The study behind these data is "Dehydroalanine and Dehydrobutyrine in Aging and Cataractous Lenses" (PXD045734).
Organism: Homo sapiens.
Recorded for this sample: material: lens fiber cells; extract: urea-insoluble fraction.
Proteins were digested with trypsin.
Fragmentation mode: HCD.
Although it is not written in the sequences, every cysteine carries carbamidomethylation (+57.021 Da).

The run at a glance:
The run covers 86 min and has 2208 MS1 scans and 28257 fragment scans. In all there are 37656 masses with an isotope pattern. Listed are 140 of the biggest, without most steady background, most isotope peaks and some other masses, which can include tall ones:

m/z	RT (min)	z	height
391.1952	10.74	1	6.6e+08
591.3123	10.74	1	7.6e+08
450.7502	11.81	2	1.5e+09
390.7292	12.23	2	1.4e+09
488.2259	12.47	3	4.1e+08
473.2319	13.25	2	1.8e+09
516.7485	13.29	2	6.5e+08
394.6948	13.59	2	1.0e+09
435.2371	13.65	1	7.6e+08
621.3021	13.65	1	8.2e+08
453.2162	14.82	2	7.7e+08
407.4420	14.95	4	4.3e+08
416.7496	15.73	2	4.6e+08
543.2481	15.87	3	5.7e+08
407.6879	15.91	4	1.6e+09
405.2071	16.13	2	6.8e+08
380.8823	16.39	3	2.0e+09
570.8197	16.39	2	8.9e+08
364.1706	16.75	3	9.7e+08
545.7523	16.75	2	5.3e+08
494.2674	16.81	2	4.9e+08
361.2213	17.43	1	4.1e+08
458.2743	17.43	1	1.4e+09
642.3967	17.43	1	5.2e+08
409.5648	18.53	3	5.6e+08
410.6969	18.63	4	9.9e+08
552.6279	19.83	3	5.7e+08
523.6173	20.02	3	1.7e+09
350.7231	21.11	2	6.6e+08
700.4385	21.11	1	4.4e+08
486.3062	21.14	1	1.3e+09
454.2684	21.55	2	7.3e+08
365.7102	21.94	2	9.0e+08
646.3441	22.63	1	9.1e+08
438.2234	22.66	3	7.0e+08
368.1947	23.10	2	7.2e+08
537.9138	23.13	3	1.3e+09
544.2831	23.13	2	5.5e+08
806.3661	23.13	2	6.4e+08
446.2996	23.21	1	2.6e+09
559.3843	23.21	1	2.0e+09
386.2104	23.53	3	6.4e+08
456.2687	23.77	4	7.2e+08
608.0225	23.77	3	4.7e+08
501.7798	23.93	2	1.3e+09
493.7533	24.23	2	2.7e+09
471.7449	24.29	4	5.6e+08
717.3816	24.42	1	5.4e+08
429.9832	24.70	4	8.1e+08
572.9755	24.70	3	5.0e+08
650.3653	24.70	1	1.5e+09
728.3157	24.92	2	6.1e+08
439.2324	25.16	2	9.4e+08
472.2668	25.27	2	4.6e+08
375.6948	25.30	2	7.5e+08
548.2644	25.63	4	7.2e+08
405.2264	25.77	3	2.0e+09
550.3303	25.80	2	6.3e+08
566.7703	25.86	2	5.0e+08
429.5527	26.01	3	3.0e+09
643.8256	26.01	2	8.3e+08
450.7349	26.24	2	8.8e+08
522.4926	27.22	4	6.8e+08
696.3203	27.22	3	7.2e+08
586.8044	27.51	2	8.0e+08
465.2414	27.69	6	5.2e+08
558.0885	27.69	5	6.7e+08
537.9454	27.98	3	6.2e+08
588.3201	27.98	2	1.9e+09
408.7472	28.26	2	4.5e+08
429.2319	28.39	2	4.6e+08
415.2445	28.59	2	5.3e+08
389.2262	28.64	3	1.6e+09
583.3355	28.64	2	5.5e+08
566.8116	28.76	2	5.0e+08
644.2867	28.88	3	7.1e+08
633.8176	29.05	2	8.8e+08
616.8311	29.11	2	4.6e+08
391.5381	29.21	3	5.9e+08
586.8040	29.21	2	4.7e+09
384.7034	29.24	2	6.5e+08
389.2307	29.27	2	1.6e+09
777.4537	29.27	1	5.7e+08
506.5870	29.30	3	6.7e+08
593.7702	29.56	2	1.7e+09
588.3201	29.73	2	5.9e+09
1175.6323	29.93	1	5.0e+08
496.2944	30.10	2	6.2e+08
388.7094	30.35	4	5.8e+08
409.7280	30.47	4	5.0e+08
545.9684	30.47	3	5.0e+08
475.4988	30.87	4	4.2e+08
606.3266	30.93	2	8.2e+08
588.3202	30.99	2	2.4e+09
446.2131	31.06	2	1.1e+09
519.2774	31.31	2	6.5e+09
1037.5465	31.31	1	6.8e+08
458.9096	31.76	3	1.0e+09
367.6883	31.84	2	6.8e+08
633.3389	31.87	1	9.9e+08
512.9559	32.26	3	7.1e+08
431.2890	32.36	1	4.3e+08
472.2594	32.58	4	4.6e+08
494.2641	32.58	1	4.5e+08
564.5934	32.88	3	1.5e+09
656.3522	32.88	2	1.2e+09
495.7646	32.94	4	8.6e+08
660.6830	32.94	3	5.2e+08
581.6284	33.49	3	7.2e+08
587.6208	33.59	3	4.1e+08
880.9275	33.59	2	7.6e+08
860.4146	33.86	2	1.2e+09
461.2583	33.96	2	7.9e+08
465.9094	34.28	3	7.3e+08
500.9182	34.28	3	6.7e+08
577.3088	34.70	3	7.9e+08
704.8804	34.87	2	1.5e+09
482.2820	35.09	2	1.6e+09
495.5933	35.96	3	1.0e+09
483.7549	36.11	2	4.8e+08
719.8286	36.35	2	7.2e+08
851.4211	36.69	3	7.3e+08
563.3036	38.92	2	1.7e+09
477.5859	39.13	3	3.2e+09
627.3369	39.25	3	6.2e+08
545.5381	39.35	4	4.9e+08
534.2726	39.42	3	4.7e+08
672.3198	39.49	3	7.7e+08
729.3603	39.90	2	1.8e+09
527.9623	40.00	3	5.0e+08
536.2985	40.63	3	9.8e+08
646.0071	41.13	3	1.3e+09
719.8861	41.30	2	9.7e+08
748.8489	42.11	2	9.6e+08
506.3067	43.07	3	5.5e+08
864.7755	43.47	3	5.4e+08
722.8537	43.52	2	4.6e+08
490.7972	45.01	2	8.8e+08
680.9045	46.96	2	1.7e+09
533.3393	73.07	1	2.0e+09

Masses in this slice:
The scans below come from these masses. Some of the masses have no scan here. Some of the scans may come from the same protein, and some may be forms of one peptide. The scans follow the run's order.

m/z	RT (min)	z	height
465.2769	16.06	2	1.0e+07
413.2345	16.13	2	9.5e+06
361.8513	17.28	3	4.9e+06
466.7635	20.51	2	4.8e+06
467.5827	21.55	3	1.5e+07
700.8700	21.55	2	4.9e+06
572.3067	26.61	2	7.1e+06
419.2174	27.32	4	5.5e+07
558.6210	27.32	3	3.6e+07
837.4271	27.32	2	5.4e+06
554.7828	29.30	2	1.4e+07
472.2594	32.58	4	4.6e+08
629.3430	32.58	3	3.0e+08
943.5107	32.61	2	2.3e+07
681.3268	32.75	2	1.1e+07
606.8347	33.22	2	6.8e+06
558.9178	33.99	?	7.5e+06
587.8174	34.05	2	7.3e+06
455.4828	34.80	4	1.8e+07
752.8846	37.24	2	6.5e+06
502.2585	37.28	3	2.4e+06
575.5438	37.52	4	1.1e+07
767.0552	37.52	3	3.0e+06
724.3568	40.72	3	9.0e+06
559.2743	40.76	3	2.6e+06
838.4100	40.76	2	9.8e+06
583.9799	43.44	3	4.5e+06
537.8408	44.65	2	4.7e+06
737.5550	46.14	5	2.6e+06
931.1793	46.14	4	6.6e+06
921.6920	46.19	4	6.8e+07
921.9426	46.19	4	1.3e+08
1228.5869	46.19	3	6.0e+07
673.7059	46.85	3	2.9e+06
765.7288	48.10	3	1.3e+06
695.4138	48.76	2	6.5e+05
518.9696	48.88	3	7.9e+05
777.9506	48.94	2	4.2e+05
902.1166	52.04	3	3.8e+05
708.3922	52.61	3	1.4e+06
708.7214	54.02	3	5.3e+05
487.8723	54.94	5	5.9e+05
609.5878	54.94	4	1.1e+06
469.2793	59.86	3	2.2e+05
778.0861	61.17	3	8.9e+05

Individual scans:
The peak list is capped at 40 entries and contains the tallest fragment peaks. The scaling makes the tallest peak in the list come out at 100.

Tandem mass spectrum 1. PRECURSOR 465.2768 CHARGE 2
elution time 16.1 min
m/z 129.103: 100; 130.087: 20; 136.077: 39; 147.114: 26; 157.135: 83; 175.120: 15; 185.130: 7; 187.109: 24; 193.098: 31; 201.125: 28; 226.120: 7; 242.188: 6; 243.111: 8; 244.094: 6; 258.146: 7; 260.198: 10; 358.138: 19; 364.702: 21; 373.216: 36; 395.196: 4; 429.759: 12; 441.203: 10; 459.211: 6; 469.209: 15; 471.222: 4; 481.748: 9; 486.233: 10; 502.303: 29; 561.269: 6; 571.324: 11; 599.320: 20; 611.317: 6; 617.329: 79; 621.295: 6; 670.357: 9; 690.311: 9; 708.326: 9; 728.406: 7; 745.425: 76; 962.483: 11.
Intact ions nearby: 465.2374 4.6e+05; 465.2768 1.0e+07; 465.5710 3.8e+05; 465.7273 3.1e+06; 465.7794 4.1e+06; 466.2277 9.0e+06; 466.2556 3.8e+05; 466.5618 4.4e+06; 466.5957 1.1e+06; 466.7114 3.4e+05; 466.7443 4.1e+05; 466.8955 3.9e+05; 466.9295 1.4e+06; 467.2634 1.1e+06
Ions assigned: 129.103 y1-H2O, 157.135 a2, 617.329 y6, 745.425 y7, 373.216 y7^2, 502.303 y5, 147.114 y1, 364.702 y7-NH3^2, 130.087 y1-NH3, 599.320 y6-H2O, 358.138 DGAN internal, 429.759 y8^2, 260.198 y2, 670.357 b7, 243.111 GAN internal, 185.130 b2, 244.094 DGA internal, 242.188 y2-H2O
First choice: AIKDGANIK [firm, 99%]
Protein: Lactase-like protein (LCTL, Q6UWM7)

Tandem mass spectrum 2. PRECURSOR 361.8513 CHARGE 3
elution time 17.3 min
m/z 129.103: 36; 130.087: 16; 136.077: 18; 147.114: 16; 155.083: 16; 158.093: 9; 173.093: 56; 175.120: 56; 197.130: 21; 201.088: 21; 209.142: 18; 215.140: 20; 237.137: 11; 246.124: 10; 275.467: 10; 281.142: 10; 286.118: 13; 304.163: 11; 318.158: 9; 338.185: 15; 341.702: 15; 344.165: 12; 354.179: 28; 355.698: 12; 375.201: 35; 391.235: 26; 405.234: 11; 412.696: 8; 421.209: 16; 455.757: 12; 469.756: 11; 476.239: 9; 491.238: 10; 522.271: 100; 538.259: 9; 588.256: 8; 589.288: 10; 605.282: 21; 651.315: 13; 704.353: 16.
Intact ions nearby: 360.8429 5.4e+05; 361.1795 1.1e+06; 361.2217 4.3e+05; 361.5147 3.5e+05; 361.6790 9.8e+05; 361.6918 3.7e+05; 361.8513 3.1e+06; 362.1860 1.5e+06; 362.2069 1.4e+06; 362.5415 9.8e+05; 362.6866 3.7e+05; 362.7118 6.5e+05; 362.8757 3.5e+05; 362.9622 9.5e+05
Ions assigned: 175.120 y1, 605.282 y4, 215.140 a2, 136.077 immonium Y, 704.353 y5, 421.209 y6^2, 338.185 y2, 344.165 y5-NH3^2, 281.142 y6^3, 246.124 y3^2, 491.238 y3, 158.093 y1-NH3, 588.256 y4-NH3, 412.696 y6-NH3^2
First choice: ELHVNH[+15.9949]YR [fair, 75%]
Protein: Lactase-like protein (LCTL, Q6UWM7), if the peptide is right

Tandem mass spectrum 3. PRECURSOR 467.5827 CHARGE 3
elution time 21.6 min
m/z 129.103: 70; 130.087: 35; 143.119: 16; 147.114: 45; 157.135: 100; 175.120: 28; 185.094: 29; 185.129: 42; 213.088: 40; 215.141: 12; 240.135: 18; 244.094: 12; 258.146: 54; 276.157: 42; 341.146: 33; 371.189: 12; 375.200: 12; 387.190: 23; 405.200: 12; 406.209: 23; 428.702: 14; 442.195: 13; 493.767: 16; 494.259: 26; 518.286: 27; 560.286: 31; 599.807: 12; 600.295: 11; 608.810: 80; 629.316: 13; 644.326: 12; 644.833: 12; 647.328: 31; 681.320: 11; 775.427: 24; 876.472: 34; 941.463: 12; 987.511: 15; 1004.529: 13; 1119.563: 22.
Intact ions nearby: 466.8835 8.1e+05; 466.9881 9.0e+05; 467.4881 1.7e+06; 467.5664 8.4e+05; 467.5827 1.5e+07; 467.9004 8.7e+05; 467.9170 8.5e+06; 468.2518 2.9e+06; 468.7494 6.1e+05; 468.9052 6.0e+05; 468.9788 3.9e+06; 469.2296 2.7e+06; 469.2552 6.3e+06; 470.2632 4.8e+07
Ions assigned: 157.135 a2, 608.810 y10^2, 129.103 y1-H2O, 258.146 y2-H2O, 147.114 y1, 185.129 b2, 276.157 y2, 213.088 PN[+0.9840] internal, 130.087 y1-NH3, 876.472 y7, 341.146 PN[+0.9840]Q internal, 560.286 y9^2, 647.328 y5, 185.094 PN[+0.9840]-CO internal, 518.286 y4, 494.259 y8-NH3^2, 775.427 y6, 387.190 y3-H2O, 406.209 y10^3, 1119.563 y9, 493.767 y8-H2O^2, 987.511 y8-NH3, 629.316 y5-H2O, 442.195 PN[+0.9840]QT internal, 1004.529 y8, 644.833 y11^2 13C, 599.807 y10-H2O^2, 405.200 y3, 644.326 y11^2, 244.094 N[+0.9840]Q internal, 600.295 y10-NH3^2
First choice: LAPN[+0.9840]QTKELEEK [good, 95%]
Protein: Protein 4.1 (EPB41, P11171)

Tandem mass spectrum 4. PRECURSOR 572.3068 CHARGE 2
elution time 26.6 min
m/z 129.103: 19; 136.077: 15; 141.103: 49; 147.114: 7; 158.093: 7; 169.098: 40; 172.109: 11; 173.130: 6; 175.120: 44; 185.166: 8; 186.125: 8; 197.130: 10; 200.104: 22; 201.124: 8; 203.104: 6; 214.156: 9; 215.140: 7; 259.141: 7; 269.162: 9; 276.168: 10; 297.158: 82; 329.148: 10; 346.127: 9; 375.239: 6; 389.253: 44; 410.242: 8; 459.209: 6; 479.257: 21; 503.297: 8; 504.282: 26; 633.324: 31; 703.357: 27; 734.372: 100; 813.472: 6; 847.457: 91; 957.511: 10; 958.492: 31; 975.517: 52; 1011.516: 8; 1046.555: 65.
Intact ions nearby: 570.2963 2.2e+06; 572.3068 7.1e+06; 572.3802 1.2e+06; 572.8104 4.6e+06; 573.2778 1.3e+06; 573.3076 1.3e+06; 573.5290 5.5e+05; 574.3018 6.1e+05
Ions assigned: 734.372 y6, 847.457 y7, 297.158 b3, 1046.555 y9, 975.517 y8, 141.103 a2, 389.253 y3, 175.120 y1, 169.098 b2, 633.324 y5, 958.492 y8-NH3, 504.282 y4, 200.104 AQ internal, 479.257 y8-H2O^2, 172.109 AQ-CO internal, 957.511 y8-H2O, 197.130 LT-H2O internal, 276.168 y2, 346.127 TED internal, 269.162 a3, 410.242 b4, 158.093 y1-NH3, 259.141 y2-NH3, 215.140 LT internal, 459.209 LTED internal
First choice: PAQLTEDITR [firm, 99%]
Protein: Protein 4.1 (EPB41, P11171) (or a close relative)

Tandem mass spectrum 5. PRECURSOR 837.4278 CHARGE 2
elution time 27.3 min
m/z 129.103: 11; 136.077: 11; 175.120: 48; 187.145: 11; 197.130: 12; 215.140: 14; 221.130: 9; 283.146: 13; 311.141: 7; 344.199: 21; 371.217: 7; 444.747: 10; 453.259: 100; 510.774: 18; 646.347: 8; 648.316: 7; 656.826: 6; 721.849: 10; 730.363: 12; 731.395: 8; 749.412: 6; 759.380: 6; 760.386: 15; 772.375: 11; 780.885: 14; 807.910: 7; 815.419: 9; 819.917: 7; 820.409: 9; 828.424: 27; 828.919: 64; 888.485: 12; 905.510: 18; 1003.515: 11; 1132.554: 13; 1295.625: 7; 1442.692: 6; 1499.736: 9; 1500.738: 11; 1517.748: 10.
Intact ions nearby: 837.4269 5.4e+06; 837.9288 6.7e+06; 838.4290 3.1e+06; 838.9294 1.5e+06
Ions assigned: 453.259 y7^2, 828.919 prec-NH3^2, 175.120 y1, 828.424 prec-H2O^2, 344.199 b3-H2O, 905.510 y7, 510.774 y8^2, 760.386 y6-NH3, 215.140 b2, 780.885 y12^2, 1132.554 y9-NH3, 283.146 FY-CO internal, 197.130 b2-H2O, 888.485 y7-NH3, 730.363 y11^2, 1003.515 y8-NH3, 1500.738 b12 13C, 187.145 a2, 772.375 y12-NH3^2, 136.077 immonium Y, 721.849 y11-NH3^2, 444.747 y7-NH3^2, 1499.736 b12, 646.347 y5-NH3, 1295.625 y10-NH3, 648.316 y10-NH3^2, 311.141 FY internal, 371.217 y3-NH3, 656.826 y10^2, 1442.692 y11-NH3
First choice: ITFYEDKNFQGRR [firm, 99%]
Protein: Gamma-crystallin S (CRYGS, P22914)

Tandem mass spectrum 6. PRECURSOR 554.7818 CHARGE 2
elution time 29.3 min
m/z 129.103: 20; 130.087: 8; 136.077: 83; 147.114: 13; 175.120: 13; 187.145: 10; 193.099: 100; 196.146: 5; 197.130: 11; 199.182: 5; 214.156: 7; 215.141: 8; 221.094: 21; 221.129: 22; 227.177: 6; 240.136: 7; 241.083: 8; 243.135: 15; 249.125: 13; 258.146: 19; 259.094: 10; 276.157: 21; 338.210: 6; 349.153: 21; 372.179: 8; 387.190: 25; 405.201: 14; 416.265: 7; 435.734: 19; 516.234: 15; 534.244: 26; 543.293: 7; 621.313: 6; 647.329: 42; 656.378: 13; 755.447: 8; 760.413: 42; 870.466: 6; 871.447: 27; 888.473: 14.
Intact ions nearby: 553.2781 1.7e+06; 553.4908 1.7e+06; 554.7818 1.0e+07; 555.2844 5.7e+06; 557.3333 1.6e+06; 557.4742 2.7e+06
Ions assigned: 193.099 a2, 136.077 immonium Y, 760.413 y6, 647.329 y5, 871.447 y7-NH3, 534.244 y4, 387.190 y3-H2O, 276.157 y2, 221.094 b2, 349.153 b3, 129.103 y1-H2O, 435.734 y7-H2O^2, 258.146 y2-H2O, 516.234 y4-H2O, 243.135 LE internal, 888.473 y7, 405.201 y3, 147.114 y1, 259.094 EE internal, 215.141 LE-CO internal, 372.179 LEE internal, 130.087 y1-NH3, 241.083 EE-H2O internal, 870.466 y7-H2O, 227.177 LL internal, 199.182 LL-CO internal
First choice: GYQLLEEEK [firm, 99%]
Protein: Gap junction alpha-8 protein (GJA8, P48165)

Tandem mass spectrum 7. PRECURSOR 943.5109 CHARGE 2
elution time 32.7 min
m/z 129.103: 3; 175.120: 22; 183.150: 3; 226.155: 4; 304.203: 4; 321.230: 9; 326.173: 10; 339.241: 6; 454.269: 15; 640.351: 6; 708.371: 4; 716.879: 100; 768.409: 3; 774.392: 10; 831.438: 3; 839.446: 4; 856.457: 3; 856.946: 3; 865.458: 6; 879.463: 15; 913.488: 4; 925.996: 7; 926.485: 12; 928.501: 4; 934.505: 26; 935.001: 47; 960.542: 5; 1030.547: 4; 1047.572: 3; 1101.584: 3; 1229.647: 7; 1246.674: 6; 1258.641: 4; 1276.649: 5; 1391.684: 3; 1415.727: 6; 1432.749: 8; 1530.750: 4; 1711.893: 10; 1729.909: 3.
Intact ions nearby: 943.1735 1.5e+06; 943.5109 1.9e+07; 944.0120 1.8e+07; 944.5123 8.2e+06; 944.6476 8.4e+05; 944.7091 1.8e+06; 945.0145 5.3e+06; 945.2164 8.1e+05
Ions assigned: 716.879 y13^2, 935.001 prec-NH3^2, 934.505 prec-H2O^2, 175.120 y1, 454.269 b4, 879.463 y16^2, 926.485 b9, 774.392 y14^2, 326.173 PID internal, 1711.893 b16, 321.230 b3-H2O, 1432.749 y13, 1229.647 y12-NH3, 339.241 b3, 1246.674 y12, 640.351 b5, 1415.727 y13-NH3, 960.542 y8, 1530.750 y14-NH3, 1030.547 y9-NH3, 708.371 y13-NH3^2, 839.446 b8, 226.155 b2, 1047.572 y9, 1101.584 y10-NH3, 856.457 b16^2, 768.409 b7
First choice: KPIDWGAASPAVQSFRR [firm, 99%]
Protein: Gamma-crystallin S (CRYGS, P22914)

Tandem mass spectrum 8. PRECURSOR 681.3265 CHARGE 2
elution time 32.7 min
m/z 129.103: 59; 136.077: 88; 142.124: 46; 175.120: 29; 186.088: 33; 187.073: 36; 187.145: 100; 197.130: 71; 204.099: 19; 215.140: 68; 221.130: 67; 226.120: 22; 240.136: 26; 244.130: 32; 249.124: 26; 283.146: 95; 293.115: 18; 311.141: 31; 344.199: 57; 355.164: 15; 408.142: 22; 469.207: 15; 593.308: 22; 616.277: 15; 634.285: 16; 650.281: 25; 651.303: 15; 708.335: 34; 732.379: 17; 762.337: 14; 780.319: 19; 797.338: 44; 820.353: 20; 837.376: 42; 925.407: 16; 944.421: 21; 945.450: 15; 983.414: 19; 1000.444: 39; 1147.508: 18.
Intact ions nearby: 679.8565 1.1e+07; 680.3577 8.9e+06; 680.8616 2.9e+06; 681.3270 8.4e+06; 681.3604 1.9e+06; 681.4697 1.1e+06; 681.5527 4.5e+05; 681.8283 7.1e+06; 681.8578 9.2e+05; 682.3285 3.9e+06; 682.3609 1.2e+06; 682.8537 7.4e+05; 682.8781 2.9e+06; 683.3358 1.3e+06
Ions assigned: 187.145 a2, 283.146 FY-CO internal, 136.077 immonium Y, 197.130 b2-H2O, 215.140 b2, 221.130 TF-CO internal, 344.199 b3-H2O, 837.376 y7, 1000.444 y8, 187.073 y2-NH3, 708.335 y6, 186.088 y2-H2O, 244.130 DK internal, 311.141 FY internal, 249.124 TF internal, 593.308 y5, 408.142 YED internal, 820.353 y7-NH3, 983.414 y8-NH3, 204.099 y2, 293.115 YE internal, 1147.508 y9, 616.277 y10-NH3^2
First choice: ITFYEDKNFQG [firm, 99%]
Protein: Gamma-crystallin S (CRYGS, P22914)

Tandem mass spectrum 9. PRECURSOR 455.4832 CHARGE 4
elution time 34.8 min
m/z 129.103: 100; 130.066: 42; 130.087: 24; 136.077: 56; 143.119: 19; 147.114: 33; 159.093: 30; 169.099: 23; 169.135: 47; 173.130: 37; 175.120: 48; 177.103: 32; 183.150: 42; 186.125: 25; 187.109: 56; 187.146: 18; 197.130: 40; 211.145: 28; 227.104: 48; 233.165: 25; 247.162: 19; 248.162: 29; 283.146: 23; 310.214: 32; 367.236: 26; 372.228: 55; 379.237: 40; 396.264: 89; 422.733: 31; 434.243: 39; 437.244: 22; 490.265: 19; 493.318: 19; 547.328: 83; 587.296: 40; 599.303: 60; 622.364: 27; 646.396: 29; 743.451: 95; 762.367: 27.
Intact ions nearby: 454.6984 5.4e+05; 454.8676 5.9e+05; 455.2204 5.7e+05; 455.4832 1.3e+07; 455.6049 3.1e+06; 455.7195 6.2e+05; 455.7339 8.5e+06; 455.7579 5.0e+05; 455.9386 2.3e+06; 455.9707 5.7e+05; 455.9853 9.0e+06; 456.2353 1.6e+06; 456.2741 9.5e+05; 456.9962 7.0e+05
Ions assigned: no ion series assigned
First choice: unassigned

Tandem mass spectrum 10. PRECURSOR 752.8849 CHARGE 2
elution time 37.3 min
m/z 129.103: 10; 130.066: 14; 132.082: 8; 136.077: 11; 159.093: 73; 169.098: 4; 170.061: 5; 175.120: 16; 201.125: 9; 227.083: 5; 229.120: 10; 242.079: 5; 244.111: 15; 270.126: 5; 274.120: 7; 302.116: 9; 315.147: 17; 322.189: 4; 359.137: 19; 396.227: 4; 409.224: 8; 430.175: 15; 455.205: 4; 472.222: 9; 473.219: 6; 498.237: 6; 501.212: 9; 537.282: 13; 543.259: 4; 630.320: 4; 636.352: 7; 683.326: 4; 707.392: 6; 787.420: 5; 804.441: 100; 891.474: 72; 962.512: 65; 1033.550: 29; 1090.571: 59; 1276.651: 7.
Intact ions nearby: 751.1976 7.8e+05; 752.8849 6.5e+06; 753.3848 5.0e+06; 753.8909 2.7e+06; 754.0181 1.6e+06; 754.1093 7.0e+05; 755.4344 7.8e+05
Ions assigned: 804.441 y7, 159.093 immonium W, 891.474 y8, 962.512 y9, 1090.571 y11, 1033.550 y10, 359.137 DWG internal, 315.147 WGA internal, 175.120 y1, 244.111 WG internal, 430.175 DWGA internal, 537.282 y4, 229.120 b2, 472.222 b4, 201.125 a2, 302.116 DW internal, 409.224 y3, 1276.651 y12, 274.120 DW-CO internal, 636.352 y5, 707.392 y6, 787.420 y7-NH3, 396.227 PAVQ internal, 543.259 b5, 683.326 b7-H2O, 630.320 y12-NH3^2, 322.189 y2, 169.098 PA internal
First choice: IDWGAASPAVQSFR [firm, 99%]
Protein: Gamma-crystallin S (CRYGS, P22914)

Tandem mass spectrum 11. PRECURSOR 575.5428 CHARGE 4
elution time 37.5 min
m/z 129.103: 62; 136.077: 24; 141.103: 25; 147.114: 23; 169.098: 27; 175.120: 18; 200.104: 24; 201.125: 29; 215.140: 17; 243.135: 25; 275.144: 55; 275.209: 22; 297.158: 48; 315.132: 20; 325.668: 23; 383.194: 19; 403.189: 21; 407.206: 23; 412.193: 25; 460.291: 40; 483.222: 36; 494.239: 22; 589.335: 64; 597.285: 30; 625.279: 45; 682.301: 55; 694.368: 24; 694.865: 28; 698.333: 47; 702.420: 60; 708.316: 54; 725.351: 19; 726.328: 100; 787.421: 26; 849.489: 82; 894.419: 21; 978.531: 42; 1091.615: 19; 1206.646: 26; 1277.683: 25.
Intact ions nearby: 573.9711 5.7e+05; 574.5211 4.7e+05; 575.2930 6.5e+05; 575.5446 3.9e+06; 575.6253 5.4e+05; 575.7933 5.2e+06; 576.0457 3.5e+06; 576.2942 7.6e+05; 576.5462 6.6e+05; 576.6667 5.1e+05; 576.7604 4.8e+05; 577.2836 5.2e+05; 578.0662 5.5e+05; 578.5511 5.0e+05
Ions assigned: 726.328 b6, 849.489 y7, 589.335 y5, 129.103 y1-H2O, 702.420 y6, 708.316 b6-H2O, 297.158 PAQ internal, 698.333 a6, 625.279 b5, 978.531 y8, 460.291 y4, 483.222 PAQAD internal, 597.285 a5, 694.865 y12-NH3^2, 169.098 PA internal, 787.421 y14^2, 1206.646 y10, 141.103 PA-CO internal, 243.135 LE internal, 1277.683 y11, 412.193 b7^2, 694.368 y12-H2O^2, 200.104 AQ internal, 136.077 immonium Y, 407.206 b3, 147.114 y1, 275.209 y2, 494.239 b4, 403.189 b7-H2O^2, 894.419 b8, 315.132 QAD internal, 1091.615 y9, 215.140 LE-CO internal
First choice: SYRSMTPAQADLEFLENAKK [firm, 99%]
Protein: Protein 4.1 (EPB41, P11171)

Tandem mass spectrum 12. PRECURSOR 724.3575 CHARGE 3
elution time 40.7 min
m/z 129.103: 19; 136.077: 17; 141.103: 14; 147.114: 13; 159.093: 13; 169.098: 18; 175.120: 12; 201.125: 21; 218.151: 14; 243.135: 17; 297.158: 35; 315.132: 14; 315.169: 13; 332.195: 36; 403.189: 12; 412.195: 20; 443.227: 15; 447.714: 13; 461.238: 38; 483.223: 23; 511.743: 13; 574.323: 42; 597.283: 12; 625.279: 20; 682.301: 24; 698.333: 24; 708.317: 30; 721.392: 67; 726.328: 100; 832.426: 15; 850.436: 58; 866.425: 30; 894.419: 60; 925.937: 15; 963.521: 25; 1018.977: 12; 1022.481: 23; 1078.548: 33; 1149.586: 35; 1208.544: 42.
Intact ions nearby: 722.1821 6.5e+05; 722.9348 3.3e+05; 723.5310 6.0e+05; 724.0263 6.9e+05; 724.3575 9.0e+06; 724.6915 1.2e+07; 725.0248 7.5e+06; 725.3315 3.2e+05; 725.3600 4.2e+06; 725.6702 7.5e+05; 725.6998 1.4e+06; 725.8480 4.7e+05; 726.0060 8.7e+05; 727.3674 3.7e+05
Against scan 11, this peptide measures about 128.09 Da lighter. The peaks in common include scan 11's b5, b6, b7^2, b8 and y1. Moved by the same mass: that scan's y4 to 332.195 (y3 here), y5 to 461.238 (y4 here), y6 to 574.323 (y5 here), y7 to 721.392 (y6 here), y8 to 850.436 (y7 here).
Ions assigned: 726.328 b6, 721.392 y6, 894.419 b8, 850.436 y7, 1208.544 b11, 574.323 y5, 461.238 y4, 332.195 y3, 297.158 PAQ internal, 1149.586 y10, 1078.548 y9, 866.425 a8, 708.317 b6-H2O, 963.521 y8, 698.333 a6, 483.223 PAQAD internal, 1022.481 b9, 201.125 y2-NH3, 625.279 b5, 412.195 b7^2, 129.103 y1-H2O, 169.098 PA internal, 136.077 immonium Y, 243.135 LE internal, 832.426 y7-H2O, 443.227 y4-H2O, 141.103 PA-CO internal, 218.151 y2, 315.132 QAD internal, 447.714 b8^2, 147.114 y1, 511.743 b9^2, 315.169 y3-NH3, 403.189 b7-H2O^2, 597.283 a5
First choice: SYRSMTPAQADLEFLENAK [firm, 99%]
Protein: Protein 4.1 (EPB41, P11171)

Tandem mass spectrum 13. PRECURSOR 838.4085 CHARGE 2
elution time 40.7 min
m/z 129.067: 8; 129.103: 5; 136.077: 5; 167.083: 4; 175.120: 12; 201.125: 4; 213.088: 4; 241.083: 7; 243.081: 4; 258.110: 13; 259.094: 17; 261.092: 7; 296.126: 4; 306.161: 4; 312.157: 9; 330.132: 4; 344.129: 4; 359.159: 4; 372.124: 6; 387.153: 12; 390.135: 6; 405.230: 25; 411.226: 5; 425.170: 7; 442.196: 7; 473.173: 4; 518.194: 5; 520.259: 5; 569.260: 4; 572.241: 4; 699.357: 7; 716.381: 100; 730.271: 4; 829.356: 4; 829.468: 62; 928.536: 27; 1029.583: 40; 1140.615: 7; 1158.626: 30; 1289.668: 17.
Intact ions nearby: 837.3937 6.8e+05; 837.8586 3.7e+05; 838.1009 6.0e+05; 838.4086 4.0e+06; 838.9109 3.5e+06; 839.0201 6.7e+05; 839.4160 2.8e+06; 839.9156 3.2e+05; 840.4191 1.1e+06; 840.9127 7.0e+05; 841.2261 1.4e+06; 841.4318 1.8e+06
Ions assigned: 716.381 y6, 829.468 y7, 1029.583 y9, 1158.626 y10, 928.536 y8, 405.230 y3, 1289.668 y11, 259.094 EE internal, 258.110 b3, 387.153 b4, 175.120 y1, 312.157 PVD internal, 129.067 b2, 1140.615 y10-H2O, 261.092 EM internal, 241.083 EE-H2O internal, 699.357 y6-NH3, 372.124 EEM-H2O internal, 390.135 EEM internal, 518.194 b5, 411.226 PVDV internal, 520.259 y4, 306.161 y2, 730.271 b7-H2O, 201.125 TV internal, 359.159 a4, 243.081 EM-H2O internal, 330.132 AEE internal
First choice: GAEEMETVIPVDVMR [firm, 99%]
Protein: Parkinson disease protein 7 (PARK7, Q99497)

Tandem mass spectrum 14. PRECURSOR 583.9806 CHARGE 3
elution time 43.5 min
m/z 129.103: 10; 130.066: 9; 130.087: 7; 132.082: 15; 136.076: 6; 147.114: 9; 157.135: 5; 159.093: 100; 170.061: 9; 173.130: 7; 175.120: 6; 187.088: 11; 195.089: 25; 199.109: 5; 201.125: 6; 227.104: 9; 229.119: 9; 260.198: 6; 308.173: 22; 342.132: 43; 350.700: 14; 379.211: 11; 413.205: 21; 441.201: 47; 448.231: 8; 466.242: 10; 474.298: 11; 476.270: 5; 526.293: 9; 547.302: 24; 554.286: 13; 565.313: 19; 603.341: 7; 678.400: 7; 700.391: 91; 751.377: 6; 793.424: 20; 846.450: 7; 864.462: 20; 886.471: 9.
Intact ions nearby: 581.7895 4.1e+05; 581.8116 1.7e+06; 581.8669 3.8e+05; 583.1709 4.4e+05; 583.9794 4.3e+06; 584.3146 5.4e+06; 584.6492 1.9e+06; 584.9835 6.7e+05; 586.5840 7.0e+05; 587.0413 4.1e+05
Ions assigned: 159.093 immonium W, 700.391 y6, 441.201 PEDV internal, 342.132 PED internal, 195.089 b2, 547.302 b6-H2O, 308.173 b3, 864.462 b9, 793.424 b8, 565.313 b6, 350.700 y6^2, 554.286 PEDVI internal, 379.211 b4, 474.298 y4, 129.103 y1-H2O, 466.242 b5, 229.119 LN[+0.9840] internal, 886.471 y7, 227.104 PE internal, 147.114 y1, 448.231 b5-H2O, 846.450 b9-H2O, 678.400 b7, 603.341 y5, 130.087 y1-NH3, 260.198 y2, 201.125 LN[+0.9840]-CO internal, 199.109 PE-CO internal
First choice: GHIASVLN[+0.9840]AWPEDVIK [firm, 99%]
Protein: NADP-dependent malic enzyme (ME1, P48163)

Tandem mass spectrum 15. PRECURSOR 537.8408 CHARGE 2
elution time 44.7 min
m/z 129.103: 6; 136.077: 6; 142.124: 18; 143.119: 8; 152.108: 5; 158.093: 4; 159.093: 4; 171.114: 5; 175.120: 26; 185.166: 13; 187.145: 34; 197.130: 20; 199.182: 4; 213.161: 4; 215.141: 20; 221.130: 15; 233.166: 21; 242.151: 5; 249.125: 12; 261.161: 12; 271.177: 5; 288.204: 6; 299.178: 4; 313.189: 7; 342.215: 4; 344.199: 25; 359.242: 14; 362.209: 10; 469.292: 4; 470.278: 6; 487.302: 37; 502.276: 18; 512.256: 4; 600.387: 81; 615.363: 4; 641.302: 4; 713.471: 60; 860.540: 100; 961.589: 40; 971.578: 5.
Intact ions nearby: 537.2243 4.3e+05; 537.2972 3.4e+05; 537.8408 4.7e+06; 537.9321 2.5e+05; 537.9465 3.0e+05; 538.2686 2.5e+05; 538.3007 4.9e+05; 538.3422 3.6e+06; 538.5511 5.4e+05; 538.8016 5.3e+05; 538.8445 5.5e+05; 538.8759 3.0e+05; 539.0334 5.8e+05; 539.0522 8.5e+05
Ions assigned: 860.540 y7, 600.387 y5, 713.471 y6, 961.589 y8, 487.302 y4, 187.145 a2, 175.120 y1, 344.199 b3-H2O, 233.166 FL-CO internal, 215.141 b2, 197.130 b2-H2O, 221.130 TF-CO internal, 359.242 y3, 261.161 FL internal, 249.125 TF internal, 362.209 b3, 313.189 LQA internal, 470.278 y4-NH3, 288.204 y2, 242.151 LQ internal, 271.177 y2-NH3, 469.292 y4-H2O, 158.093 y1-NH3, 342.215 y3-NH3
First choice: ITFLLQAIR [firm, 99%]
Protein: Importin-5 (IPO5, O00410)

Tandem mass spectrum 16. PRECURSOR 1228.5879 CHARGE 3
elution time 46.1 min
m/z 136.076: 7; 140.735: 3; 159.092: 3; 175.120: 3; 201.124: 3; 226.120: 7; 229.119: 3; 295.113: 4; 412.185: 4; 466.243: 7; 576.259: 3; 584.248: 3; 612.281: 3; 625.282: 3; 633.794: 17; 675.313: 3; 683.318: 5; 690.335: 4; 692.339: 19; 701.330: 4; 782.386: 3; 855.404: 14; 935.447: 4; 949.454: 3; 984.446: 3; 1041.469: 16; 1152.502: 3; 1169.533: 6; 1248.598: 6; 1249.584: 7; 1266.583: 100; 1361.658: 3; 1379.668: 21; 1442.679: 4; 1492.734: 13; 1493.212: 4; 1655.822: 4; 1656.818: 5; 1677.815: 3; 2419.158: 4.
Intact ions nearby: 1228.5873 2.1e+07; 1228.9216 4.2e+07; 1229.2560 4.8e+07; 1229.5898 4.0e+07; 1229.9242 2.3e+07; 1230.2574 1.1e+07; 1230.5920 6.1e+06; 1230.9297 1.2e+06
Ions assigned: 1266.583 y10, 1379.668 y11, 692.339 y5, 633.794 y10^2, 1041.469 y8, 855.404 y6, 226.120 PQ internal, 466.243 y3, 136.076 immonium Y, 1248.598 b11, 1169.533 y9, 683.318 b7-H2O, 1656.818 y13 13C, 412.185 PQGE internal, 1442.679 y23^2, 1655.822 y13, 701.330 b7, 690.335 y11^2, 295.113 YM internal, 175.120 y1, 159.092 immonium W, 949.454 b17^2, 1361.658 y11-H2O, 625.282 y10-NH3^2, 229.119 b2, 984.446 y7, 1677.815 b15, 675.313 y5-NH3, 782.386 b8-H2O, 201.124 a2, 612.281 b6-H2O, 1152.502 y9-NH3, 576.259 y9-H2O^2
First choice: VEGGTWAVYERPNFAGYMYILPQGEYPEYQR [firm, 99%]
Protein: Gamma-crystallin S (CRYGS, P22914)

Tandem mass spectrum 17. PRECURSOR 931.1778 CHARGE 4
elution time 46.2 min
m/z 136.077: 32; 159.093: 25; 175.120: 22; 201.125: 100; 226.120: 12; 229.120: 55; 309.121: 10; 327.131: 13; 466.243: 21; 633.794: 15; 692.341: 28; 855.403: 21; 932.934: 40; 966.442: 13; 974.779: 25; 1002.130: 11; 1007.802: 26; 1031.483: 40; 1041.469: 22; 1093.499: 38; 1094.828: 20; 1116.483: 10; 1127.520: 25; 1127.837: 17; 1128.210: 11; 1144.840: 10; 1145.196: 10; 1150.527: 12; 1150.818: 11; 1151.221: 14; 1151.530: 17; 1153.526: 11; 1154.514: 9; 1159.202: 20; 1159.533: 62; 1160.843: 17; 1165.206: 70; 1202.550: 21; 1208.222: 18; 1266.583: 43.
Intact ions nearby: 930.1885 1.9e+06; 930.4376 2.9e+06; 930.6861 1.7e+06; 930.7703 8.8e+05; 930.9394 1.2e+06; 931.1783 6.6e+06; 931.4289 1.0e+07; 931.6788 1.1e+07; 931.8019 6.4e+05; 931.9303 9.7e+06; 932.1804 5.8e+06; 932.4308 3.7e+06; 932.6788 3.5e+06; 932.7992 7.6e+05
Ions assigned: 201.125 a2, 1165.206 y29^3, 229.120 b2, 1266.583 y10, 1031.483 y25^3, 1093.499 y26^3, 136.077 immonium Y, 692.341 y5, 1007.802 y24^3, 159.093 immonium W, 974.779 y23^3, 1041.469 y8, 175.120 y1, 855.403 y6, 466.243 y3, 1208.222 y30^3, 1151.530 y9-H2O, 633.794 y10^2, 966.442 y7-H2O, 226.120 PQ internal
First choice: VEGGTWAVYERPNFAGYMYILPQGEYPEYQR, carrying a calcium ion in place of two protons (+37.947 Da) at an undetermined site [tentative, 40%]
Protein: Gamma-crystallin S (CRYGS, P22914), if the peptide is right

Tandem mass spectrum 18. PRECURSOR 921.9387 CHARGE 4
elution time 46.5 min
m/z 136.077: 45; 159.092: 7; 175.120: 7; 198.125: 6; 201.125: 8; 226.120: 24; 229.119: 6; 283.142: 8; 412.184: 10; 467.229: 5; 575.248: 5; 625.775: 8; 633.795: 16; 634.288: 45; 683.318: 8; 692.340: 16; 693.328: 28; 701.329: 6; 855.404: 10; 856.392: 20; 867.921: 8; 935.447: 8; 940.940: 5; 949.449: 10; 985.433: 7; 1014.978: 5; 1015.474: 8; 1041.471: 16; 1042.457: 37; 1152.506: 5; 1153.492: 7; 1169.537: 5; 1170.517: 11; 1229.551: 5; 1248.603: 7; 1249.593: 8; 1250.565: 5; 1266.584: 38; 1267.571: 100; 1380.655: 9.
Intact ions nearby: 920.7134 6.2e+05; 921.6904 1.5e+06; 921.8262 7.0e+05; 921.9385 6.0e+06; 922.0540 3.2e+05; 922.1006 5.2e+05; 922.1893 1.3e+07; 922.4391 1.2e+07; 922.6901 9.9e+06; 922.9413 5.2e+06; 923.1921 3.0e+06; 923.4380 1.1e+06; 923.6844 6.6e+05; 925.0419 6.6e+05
Against scan 16, this peptide measures about 0.98 Da heavier. Shared peaks include that scan's b2, b7, b11, b17^2 and y1. Moved by the same mass: that scan's y3 to 467.229, y5 to 693.328, y6 to 856.392, y7 to 985.433, y8 to 1042.457.
Ions assigned: 1267.571 y10, 634.288 y10^2, 136.077 immonium Y, 1042.457 y8, 693.328 y5, 226.120 PQ internal, 856.392 y6, 1170.517 y9, 412.184 PQGE internal, 949.449 b17^2, 1380.655 y11, 683.318 b7-H2O, 1015.474 b18^2 13C, 867.921 b16^2, 283.142 PQG internal, 625.775 y10-NH3^2, 1249.593 b22-NH3^2, 201.125 a2, 1248.603 b11, 175.120 y1, 159.092 immonium W, 1153.492 y9-NH3, 985.433 y7, 701.329 b7, 229.119 b2, 198.125 PQ-CO internal, 940.940 b17-NH3^2, 1014.978 b18^2, 1152.506 y9-H2O, 575.248 PQGEY internal, 467.229 y3
First choice: VEGGTWAVYERPNFAGYMYILPQGEYPEYQ[+0.9840]R [good, 95%]
Protein: Gamma-crystallin S (CRYGS, P22914)

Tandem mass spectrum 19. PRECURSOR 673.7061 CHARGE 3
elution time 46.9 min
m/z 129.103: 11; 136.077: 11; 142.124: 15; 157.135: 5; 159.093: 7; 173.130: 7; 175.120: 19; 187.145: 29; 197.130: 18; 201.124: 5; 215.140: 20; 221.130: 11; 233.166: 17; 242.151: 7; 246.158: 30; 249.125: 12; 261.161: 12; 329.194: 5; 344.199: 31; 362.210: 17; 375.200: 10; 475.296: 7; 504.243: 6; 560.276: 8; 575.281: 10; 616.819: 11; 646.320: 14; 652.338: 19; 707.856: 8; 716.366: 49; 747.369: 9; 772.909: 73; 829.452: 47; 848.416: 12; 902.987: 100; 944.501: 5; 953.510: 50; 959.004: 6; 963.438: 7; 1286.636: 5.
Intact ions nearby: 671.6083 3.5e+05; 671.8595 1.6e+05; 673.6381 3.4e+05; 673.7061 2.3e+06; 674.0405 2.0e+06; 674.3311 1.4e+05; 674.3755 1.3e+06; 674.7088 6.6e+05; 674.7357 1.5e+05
Against scan 15, this peptide measures about 944.43 Da heavier. Shared peaks include scan 15's b2, b3 and y1.
Ions assigned: 902.987 y16^2, 772.909 y14^2, 953.510 y17^2, 716.366 y13^2, 829.452 y15^2, 344.199 b3-H2O, 246.158 y2, 187.145 a2, 215.140 b2, 652.338 y12^2, 175.120 y1, 197.130 b2-H2O, 233.166 FL-CO internal, 362.210 b3, 646.320 y6, 848.416 y8, 249.125 TF internal, 261.161 FL internal, 616.819 y11^2, 221.130 TF-CO internal, 575.281 y5, 375.200 y3, 747.369 y7, 560.276 y10^2, 707.856 y13-NH3^2, 242.151 LQ internal, 963.438 y9, 475.296 b4, 504.243 y4, 944.501 y17-H2O^2, 1286.636 y12-NH3
First choice: ITFLLQAIRN[+0.9840]TTAAEEAR [firm, 99%]
Protein: Importin-5 (IPO5, O00410)

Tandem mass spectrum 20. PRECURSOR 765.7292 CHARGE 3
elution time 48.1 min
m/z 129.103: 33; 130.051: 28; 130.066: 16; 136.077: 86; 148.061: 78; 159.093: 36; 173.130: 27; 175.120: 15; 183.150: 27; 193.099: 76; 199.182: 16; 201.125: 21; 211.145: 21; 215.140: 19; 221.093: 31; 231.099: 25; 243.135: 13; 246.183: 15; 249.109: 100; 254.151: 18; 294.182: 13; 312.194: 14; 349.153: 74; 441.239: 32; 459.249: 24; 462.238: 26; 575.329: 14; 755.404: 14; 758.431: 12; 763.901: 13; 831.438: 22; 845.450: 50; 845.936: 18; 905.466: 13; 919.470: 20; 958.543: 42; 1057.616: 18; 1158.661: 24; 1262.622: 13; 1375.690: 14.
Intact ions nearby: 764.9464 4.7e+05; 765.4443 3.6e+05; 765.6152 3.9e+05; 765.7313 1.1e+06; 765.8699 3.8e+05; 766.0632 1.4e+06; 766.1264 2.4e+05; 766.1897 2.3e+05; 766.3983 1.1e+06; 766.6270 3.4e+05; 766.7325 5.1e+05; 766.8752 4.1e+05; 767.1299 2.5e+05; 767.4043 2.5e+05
Ions assigned: 249.109 y2, 136.077 immonium Y, 148.061 y1, 193.099 a2, 349.153 b3, 441.239 y4-H2O, 221.093 b2, 130.051 y1-H2O, 183.150 PL-CO internal, 462.238 b4, 231.099 y2-H2O, 459.249 y4, 211.145 PL internal, 215.140 LT internal, 312.194 PLT internal, 763.901 b13^2, 294.182 PLT-H2O internal, 243.135 LE internal
First choice: GYQLLEEEKIVSHYFPLTE [good, 90%]
Protein: Gap junction alpha-8 protein (GJA8, P48165)

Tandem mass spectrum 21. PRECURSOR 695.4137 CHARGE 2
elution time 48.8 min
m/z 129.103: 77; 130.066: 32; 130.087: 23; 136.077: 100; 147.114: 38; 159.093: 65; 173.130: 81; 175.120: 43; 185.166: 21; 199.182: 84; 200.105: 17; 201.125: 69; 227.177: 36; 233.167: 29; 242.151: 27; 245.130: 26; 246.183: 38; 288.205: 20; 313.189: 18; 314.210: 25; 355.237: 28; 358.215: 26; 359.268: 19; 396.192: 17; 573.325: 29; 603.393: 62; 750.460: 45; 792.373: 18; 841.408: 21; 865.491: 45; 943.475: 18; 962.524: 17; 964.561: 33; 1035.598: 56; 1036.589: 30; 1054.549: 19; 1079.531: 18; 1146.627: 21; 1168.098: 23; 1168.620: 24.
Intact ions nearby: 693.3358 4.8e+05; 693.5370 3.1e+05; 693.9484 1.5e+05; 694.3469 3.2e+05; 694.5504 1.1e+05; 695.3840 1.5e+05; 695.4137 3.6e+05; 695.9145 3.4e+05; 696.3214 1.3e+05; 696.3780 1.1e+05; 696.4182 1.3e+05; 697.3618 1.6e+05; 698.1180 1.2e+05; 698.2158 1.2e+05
Ions assigned: 199.182 a2, 129.103 y1-H2O, 603.393 y5, 1035.598 y9, 865.491 y7, 750.460 y6, 147.114 y1, 246.183 y2, 227.177 b2, 964.561 y8, 355.237 b3, 358.215 PFL internal, 130.087 y1-NH3, 1146.627 y10-NH3, 359.268 y3, 313.189 LQA internal
First choice: ILQAVN[+0.9840]FPFLVK [firm, 99%]
Protein: cAMP-dependent protein kinase catalytic subunit alpha (PRKACA, P17612)

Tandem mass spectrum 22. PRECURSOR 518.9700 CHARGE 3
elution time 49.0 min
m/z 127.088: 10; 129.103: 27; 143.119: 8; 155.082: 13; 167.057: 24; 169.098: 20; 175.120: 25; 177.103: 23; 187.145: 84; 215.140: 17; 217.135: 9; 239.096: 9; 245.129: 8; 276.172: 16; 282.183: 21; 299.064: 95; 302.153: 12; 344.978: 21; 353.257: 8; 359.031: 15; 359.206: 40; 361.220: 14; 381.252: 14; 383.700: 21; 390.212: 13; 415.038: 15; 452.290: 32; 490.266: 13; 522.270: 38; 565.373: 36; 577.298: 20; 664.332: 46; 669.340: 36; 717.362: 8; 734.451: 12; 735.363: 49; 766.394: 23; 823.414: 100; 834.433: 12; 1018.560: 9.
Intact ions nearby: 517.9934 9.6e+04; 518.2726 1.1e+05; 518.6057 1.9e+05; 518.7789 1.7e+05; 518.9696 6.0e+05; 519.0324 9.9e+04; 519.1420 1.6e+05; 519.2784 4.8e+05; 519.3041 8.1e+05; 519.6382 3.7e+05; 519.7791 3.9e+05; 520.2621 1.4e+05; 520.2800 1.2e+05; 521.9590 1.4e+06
Ions assigned: 735.363 y7, 664.332 y6, 565.373 PALVAL internal, 452.290 PALVA internal, 129.103 a2, 175.120 y1, 282.183 PAL internal, 577.298 y5, 361.220 y3, 381.252 VPAL internal, 490.266 y4, 834.433 y8, 1018.560 y10, 717.362 y7-H2O
First choice: GVPALVALVASSQ[+0.9840]SVR [firm, 99%]
Protein: Splicing regulator ARVCF (ARVCF, O00192)

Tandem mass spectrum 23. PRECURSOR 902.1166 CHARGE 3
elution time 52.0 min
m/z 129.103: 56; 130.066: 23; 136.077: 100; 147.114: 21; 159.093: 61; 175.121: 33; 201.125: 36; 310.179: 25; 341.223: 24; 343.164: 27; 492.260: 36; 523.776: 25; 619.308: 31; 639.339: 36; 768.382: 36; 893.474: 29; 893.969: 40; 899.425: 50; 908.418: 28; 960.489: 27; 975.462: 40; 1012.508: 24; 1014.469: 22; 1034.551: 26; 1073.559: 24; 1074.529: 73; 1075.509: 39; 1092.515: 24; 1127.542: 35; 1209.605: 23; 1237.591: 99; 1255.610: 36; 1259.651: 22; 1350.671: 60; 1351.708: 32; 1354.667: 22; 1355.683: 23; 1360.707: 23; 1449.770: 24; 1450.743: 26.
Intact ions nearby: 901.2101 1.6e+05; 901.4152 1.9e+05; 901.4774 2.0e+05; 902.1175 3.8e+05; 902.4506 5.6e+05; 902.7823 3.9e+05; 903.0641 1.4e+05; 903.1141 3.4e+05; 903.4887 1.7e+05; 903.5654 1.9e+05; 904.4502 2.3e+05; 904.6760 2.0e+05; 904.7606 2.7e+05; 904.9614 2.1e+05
Ions assigned: 136.077 immonium Y, 1237.591 b11, 1074.529 b10, 1350.671 b12, 129.103 y1-H2O, 899.425 y7, 975.462 b9, 1075.509 b19-NH3^2, 768.382 y6, 639.339 y5, 1255.610 y10, 1127.542 y9, 619.308 b11^2, 343.164 VQD internal, 1450.743 y12-NH3, 310.179 y2, 341.223 IVQ internal, 1012.508 y8, 1449.770 b13, 1209.605 a11, 1354.667 y11, 147.114 y1
First choice: ASTLEAMRDVYIVQDLMETDLYK [firm, 99%]
Protein: Mitogen-activated protein kinase 3 (MAPK3, P27361)

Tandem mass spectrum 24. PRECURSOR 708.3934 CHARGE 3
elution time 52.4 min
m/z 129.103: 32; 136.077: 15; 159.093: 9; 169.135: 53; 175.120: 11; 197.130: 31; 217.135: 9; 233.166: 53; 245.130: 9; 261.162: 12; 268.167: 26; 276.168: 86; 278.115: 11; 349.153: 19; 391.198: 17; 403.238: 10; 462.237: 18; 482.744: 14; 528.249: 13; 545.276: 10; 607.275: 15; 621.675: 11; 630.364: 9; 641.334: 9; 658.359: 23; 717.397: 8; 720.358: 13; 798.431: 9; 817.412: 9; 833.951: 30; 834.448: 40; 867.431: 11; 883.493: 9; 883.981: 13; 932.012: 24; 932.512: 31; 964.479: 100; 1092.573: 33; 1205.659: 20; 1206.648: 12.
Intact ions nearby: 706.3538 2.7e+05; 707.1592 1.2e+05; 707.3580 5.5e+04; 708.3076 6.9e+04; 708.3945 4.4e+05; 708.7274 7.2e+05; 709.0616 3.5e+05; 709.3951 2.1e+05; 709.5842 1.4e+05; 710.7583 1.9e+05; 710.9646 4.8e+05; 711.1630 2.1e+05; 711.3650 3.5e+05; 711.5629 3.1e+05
Ions assigned: 964.479 y8, 276.168 y2, 233.166 a2, 169.135 PV-CO internal, 834.448 y14^2 13C, 1092.573 y9, 197.130 PV internal, 932.512 y16^2 13C, 833.951 y14^2, 268.167 PVA internal, 932.012 y16^2, 658.359 PVAYNL internal, 1205.659 y10, 349.153 AYN internal, 462.237 AYNL internal, 391.198 y3, 136.077 immonium Y, 607.275 y5, 482.744 y8^2, 720.358 y6, 261.162 b2, 175.120 y1, 867.431 y7, 278.115 YN internal, 621.675 y16^3, 545.276 PVAYN internal, 245.130 FP internal, 217.135 FP-CO internal, 883.493 y15^2, 798.431 y13^2
First choice: LFPVAYNLIKPFLSEDTR [firm, 99%]
Protein: SEC14-like protein 2 (SEC14L2, O76054)

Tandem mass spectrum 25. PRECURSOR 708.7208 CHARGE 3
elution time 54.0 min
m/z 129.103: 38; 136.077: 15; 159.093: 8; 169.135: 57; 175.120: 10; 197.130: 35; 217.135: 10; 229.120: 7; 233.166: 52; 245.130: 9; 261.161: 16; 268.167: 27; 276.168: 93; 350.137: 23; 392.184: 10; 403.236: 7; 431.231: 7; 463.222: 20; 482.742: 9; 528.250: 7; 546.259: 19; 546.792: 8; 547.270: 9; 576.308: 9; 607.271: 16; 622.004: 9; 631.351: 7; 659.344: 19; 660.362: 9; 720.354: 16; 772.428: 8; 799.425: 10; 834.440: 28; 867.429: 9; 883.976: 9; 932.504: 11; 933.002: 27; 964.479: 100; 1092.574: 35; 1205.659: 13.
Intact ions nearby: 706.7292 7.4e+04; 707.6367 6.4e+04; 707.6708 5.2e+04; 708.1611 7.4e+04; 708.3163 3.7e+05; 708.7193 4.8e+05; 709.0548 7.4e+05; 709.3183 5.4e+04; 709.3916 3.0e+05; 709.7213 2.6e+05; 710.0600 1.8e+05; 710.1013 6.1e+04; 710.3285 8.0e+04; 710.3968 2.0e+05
Relative to scan 24, the neutral mass is about 0.98 Da heavier. Recurring here: scan 24's y2, y5, y6, y7, y8, y8^2, y9 and y10. Shifted by that mass, divided by the ion's charge: scan 24's y14^2 to 834.440, y15^2 to 883.976, y16^2 to 932.504, y16^3 to 622.004.
Ions assigned: 964.479 y8, 276.168 y2, 169.135 PV-CO internal, 233.166 a2, 197.130 PV internal, 1092.574 y9, 834.440 y14^2, 268.167 PVA internal, 350.137 AYN[+0.9840] internal, 463.222 AYN[+0.9840]L internal, 546.259 PVAYN[+0.9840] internal, 659.344 PVAYN[+0.9840]L internal, 607.271 y5, 261.161 b2, 720.354 y6, 136.077 immonium Y, 1205.659 y10, 932.504 y16^2, 175.120 y1, 392.184 YN[+0.9840]L internal, 217.135 FP-CO internal, 482.742 y8^2, 883.976 y15^2, 245.130 FP internal, 622.004 y16^3, 867.429 y7, 546.792 y9^2, 229.120 N[+0.9840]L internal, 431.231 PVAY internal
First choice: LFPVAYN[+0.9840]LIKPFLSEDTR [good, 85%]
Protein: SEC14-like protein 2 (SEC14L2, O76054)

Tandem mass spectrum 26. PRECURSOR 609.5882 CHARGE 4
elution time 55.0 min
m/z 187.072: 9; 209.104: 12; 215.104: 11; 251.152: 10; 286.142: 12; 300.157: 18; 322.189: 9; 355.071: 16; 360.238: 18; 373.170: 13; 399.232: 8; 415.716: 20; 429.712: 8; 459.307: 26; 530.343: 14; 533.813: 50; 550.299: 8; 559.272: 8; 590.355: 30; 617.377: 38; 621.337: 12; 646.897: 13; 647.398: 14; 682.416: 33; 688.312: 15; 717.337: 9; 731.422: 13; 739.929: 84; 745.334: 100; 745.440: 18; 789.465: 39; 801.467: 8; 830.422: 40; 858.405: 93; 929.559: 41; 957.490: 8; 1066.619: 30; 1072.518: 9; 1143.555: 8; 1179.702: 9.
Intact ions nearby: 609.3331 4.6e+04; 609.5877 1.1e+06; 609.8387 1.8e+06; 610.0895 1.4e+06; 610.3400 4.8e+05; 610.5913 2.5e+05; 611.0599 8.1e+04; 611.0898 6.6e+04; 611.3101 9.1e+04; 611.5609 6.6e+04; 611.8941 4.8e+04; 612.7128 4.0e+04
Ions assigned: 745.334 b6, 739.929 y14^2, 533.813 y10^2, 929.559 y9, 789.465 y15^2, 617.377 y6, 682.416 y13^2, 1066.619 y10, 590.355 y11^2, 459.307 y4, 360.238 y3, 300.157 EGL internal, 745.440 y7, 688.312 b5, 530.343 y5, 647.398 y12^2 13C, 731.422 y14-NH3^2, 373.170 b6^2, 646.897 y12^2, 209.104 HA internal, 286.142 VDA internal, 215.104 VD internal, 251.152 LH internal, 187.072 EG internal, 1072.518 b9, 717.337 a6, 1179.702 y11, 322.189 LHA internal, 1143.555 b10, 957.490 b8, 559.272 b4, 429.712 b7^2
First choice: LRECEGLVDALLHALQSAVGRK [firm, 99%]
Protein: Splicing regulator ARVCF (ARVCF, O00192)

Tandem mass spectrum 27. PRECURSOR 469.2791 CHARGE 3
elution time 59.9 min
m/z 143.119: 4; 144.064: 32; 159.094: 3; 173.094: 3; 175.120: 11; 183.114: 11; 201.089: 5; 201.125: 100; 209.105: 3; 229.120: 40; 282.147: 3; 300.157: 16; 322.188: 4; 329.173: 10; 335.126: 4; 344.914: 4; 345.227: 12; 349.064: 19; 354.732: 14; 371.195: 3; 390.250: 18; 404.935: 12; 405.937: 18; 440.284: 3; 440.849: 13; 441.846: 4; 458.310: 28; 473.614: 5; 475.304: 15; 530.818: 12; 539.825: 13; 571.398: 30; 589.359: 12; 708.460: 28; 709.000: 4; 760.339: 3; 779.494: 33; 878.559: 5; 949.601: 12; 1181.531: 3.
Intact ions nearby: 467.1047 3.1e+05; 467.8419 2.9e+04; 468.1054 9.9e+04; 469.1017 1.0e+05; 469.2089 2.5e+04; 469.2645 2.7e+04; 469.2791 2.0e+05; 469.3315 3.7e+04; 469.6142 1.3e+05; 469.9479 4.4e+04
Ions assigned: 201.125 a2, 229.120 b2, 779.494 y7, 571.398 y5, 708.460 y6, 458.310 y4, 390.250 y7^2, 300.157 VEA internal, 475.304 y9^2, 354.732 y6^2, 539.825 y10^2, 530.818 y10-H2O^2, 949.601 y9, 345.227 y3, 589.359 y11^2, 175.120 y1, 878.559 y8, 201.089 EA internal, 322.188 AHI internal, 371.195 EAVA internal, 209.105 AH internal, 282.147 VEA-H2O internal, 173.094 EA-CO internal
First choice: DLVEAVAHILGIR [firm, 99%]
Protein: Fatty acid synthase (FASN, P49327)

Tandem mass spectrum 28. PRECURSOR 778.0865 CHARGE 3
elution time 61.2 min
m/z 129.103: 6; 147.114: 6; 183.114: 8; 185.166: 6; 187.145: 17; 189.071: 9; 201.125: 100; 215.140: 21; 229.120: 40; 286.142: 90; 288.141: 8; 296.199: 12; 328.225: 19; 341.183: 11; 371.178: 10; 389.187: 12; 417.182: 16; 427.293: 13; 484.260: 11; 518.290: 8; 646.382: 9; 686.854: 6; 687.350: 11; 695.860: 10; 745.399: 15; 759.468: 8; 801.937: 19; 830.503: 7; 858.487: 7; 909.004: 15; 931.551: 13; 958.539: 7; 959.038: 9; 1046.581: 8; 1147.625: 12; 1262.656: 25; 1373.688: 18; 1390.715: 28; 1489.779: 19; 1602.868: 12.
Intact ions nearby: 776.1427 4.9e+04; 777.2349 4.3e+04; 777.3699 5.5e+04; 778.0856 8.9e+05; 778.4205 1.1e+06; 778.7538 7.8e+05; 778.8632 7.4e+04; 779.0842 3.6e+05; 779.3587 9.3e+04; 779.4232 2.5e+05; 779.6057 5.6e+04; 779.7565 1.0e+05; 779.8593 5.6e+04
Ions assigned: 201.125 a2, 286.142 b3, 229.120 b2, 1390.715 y12, 1262.656 y11, 215.140 TI internal, 1489.779 y13, 801.937 y14^2, 328.225 TIL internal, 1373.688 y12-NH3, 187.145 TI-CO internal, 417.182 b4, 745.399 y13^2, 909.004 y16^2, 427.293 VTIL internal, 931.551 y8, 1147.625 y10, 1602.868 y14, 389.187 a4, 687.350 y12-NH3^2, 695.860 y12^2, 646.382 y5, 959.038 y17^2 13C, 189.071 GM internal, 759.468 y6, 518.290 y4, 1046.581 y9, 288.141 GMV internal, 858.487 y15^2, 830.503 y7, 958.539 y17^2, 147.114 y1, 686.854 y12-H2O^2, 129.103 y1-H2O
First choice: DLGMVTILVQDTDTALKELEK [firm, 99%]
Protein: Bifunctional epoxide hydrolase 2 (EPHX2, P34913)

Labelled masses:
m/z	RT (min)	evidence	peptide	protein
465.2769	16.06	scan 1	AIKDGANIK	LCTL
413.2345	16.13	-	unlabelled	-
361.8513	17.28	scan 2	ELHVNH[+15.9949]YR (uncertain)	LCTL, if the peptide is right
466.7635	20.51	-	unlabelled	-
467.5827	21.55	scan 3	LAPN[+0.9840]QTKELEEK	EPB41
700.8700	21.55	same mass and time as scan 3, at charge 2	LAPN[+0.9840]QTKELEEK	EPB41
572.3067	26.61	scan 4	PAQLTEDITR	EPB41 (or a close relative)
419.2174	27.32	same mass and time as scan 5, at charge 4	ITFYEDKNFQGRR	CRYGS
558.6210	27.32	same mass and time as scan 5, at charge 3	ITFYEDKNFQGRR	CRYGS
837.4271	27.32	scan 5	ITFYEDKNFQGRR	CRYGS
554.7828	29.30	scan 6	GYQLLEEEK	GJA8
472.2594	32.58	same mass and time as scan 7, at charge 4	KPIDWGAASPAVQSFRR	CRYGS
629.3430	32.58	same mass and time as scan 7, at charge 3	KPIDWGAASPAVQSFRR	CRYGS
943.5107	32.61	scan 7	KPIDWGAASPAVQSFRR	CRYGS
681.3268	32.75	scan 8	ITFYEDKNFQG	CRYGS
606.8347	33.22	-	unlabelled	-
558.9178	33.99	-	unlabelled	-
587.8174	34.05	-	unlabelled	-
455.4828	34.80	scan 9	unlabelled	-
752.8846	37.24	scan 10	IDWGAASPAVQSFR	CRYGS
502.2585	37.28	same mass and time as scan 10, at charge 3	IDWGAASPAVQSFR	CRYGS
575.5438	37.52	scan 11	SYRSMTPAQADLEFLENAKK	EPB41
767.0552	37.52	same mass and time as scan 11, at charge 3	SYRSMTPAQADLEFLENAKK	EPB41
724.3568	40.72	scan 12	SYRSMTPAQADLEFLENAK	EPB41
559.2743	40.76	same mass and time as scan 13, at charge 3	GAEEMETVIPVDVMR	PARK7
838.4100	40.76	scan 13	GAEEMETVIPVDVMR	PARK7
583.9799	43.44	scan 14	GHIASVLN[+0.9840]AWPEDVIK	ME1
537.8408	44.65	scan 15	ITFLLQAIR	IPO5
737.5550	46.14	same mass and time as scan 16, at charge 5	VEGGTWAVYERPNFAGYMYILPQGEYPEYQR	CRYGS
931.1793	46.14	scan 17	VEGGTWAVYERPNFAGYMYILPQGEYPEYQR with a calcium ion in place of two protons (+37.947 Da) (unlocalised) (only a guess)	CRYGS, if the peptide is right
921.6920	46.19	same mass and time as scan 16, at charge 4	VEGGTWAVYERPNFAGYMYILPQGEYPEYQR	CRYGS
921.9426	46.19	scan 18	VEGGTWAVYERPNFAGYMYILPQGEYPEYQ[+0.9840]R	CRYGS
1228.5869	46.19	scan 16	VEGGTWAVYERPNFAGYMYILPQGEYPEYQR	CRYGS
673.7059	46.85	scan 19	ITFLLQAIRN[+0.9840]TTAAEEAR	IPO5
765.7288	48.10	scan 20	GYQLLEEEKIVSHYFPLTE	GJA8
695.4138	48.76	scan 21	ILQAVN[+0.9840]FPFLVK	PRKACA
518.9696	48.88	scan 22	GVPALVALVASSQ[+0.9840]SVR	ARVCF
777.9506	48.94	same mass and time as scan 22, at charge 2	GVPALVALVASSQ[+0.9840]SVR	ARVCF
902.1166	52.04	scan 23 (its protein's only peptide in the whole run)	ASTLEAMRDVYIVQDLMETDLYK	MAPK3 (rests on one peptide)
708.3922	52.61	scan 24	LFPVAYNLIKPFLSEDTR	SEC14L2
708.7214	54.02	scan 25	LFPVAYN[+0.9840]LIKPFLSEDTR	SEC14L2
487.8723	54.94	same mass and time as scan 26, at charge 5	LRECEGLVDALLHALQSAVGRK	ARVCF
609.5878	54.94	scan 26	LRECEGLVDALLHALQSAVGRK	ARVCF
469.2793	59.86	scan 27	DLVEAVAHILGIR	FASN
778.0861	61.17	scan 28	DLGMVTILVQDTDTALKELEK	EPHX2

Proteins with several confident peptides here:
- Scans 3, 4, 11 and 12: 4 peptides of Protein 4.1 (EPB41, P11171). These scans cover residues 293-302, 355-366 and 373-392 of its 864 residues. 1 of the peptides could also come from a close relative.
- Scans 5, 7, 8, 10, 16 and 18: 5 peptides of Gamma-crystallin S (CRYGS, P22914). These scans cover residues 8-20, 42-72 and 159-175 of its 178 residues. Scan 17 may belong here too.
- Scans 6 and 20: 2 peptides of Gap junction alpha-8 protein (GJA8, P48165). These scans cover residues 265-283 of its 433 residues.
- Scans 15 and 19: 2 peptides of Importin-5 (IPO5, O00410). These scans cover residues 42-59 of its 1097 residues.
- Scans 22 and 26: 2 peptides of Splicing regulator ARVCF (ARVCF, O00192). These scans cover residues 540-561 and 802-817 of its 962 residues.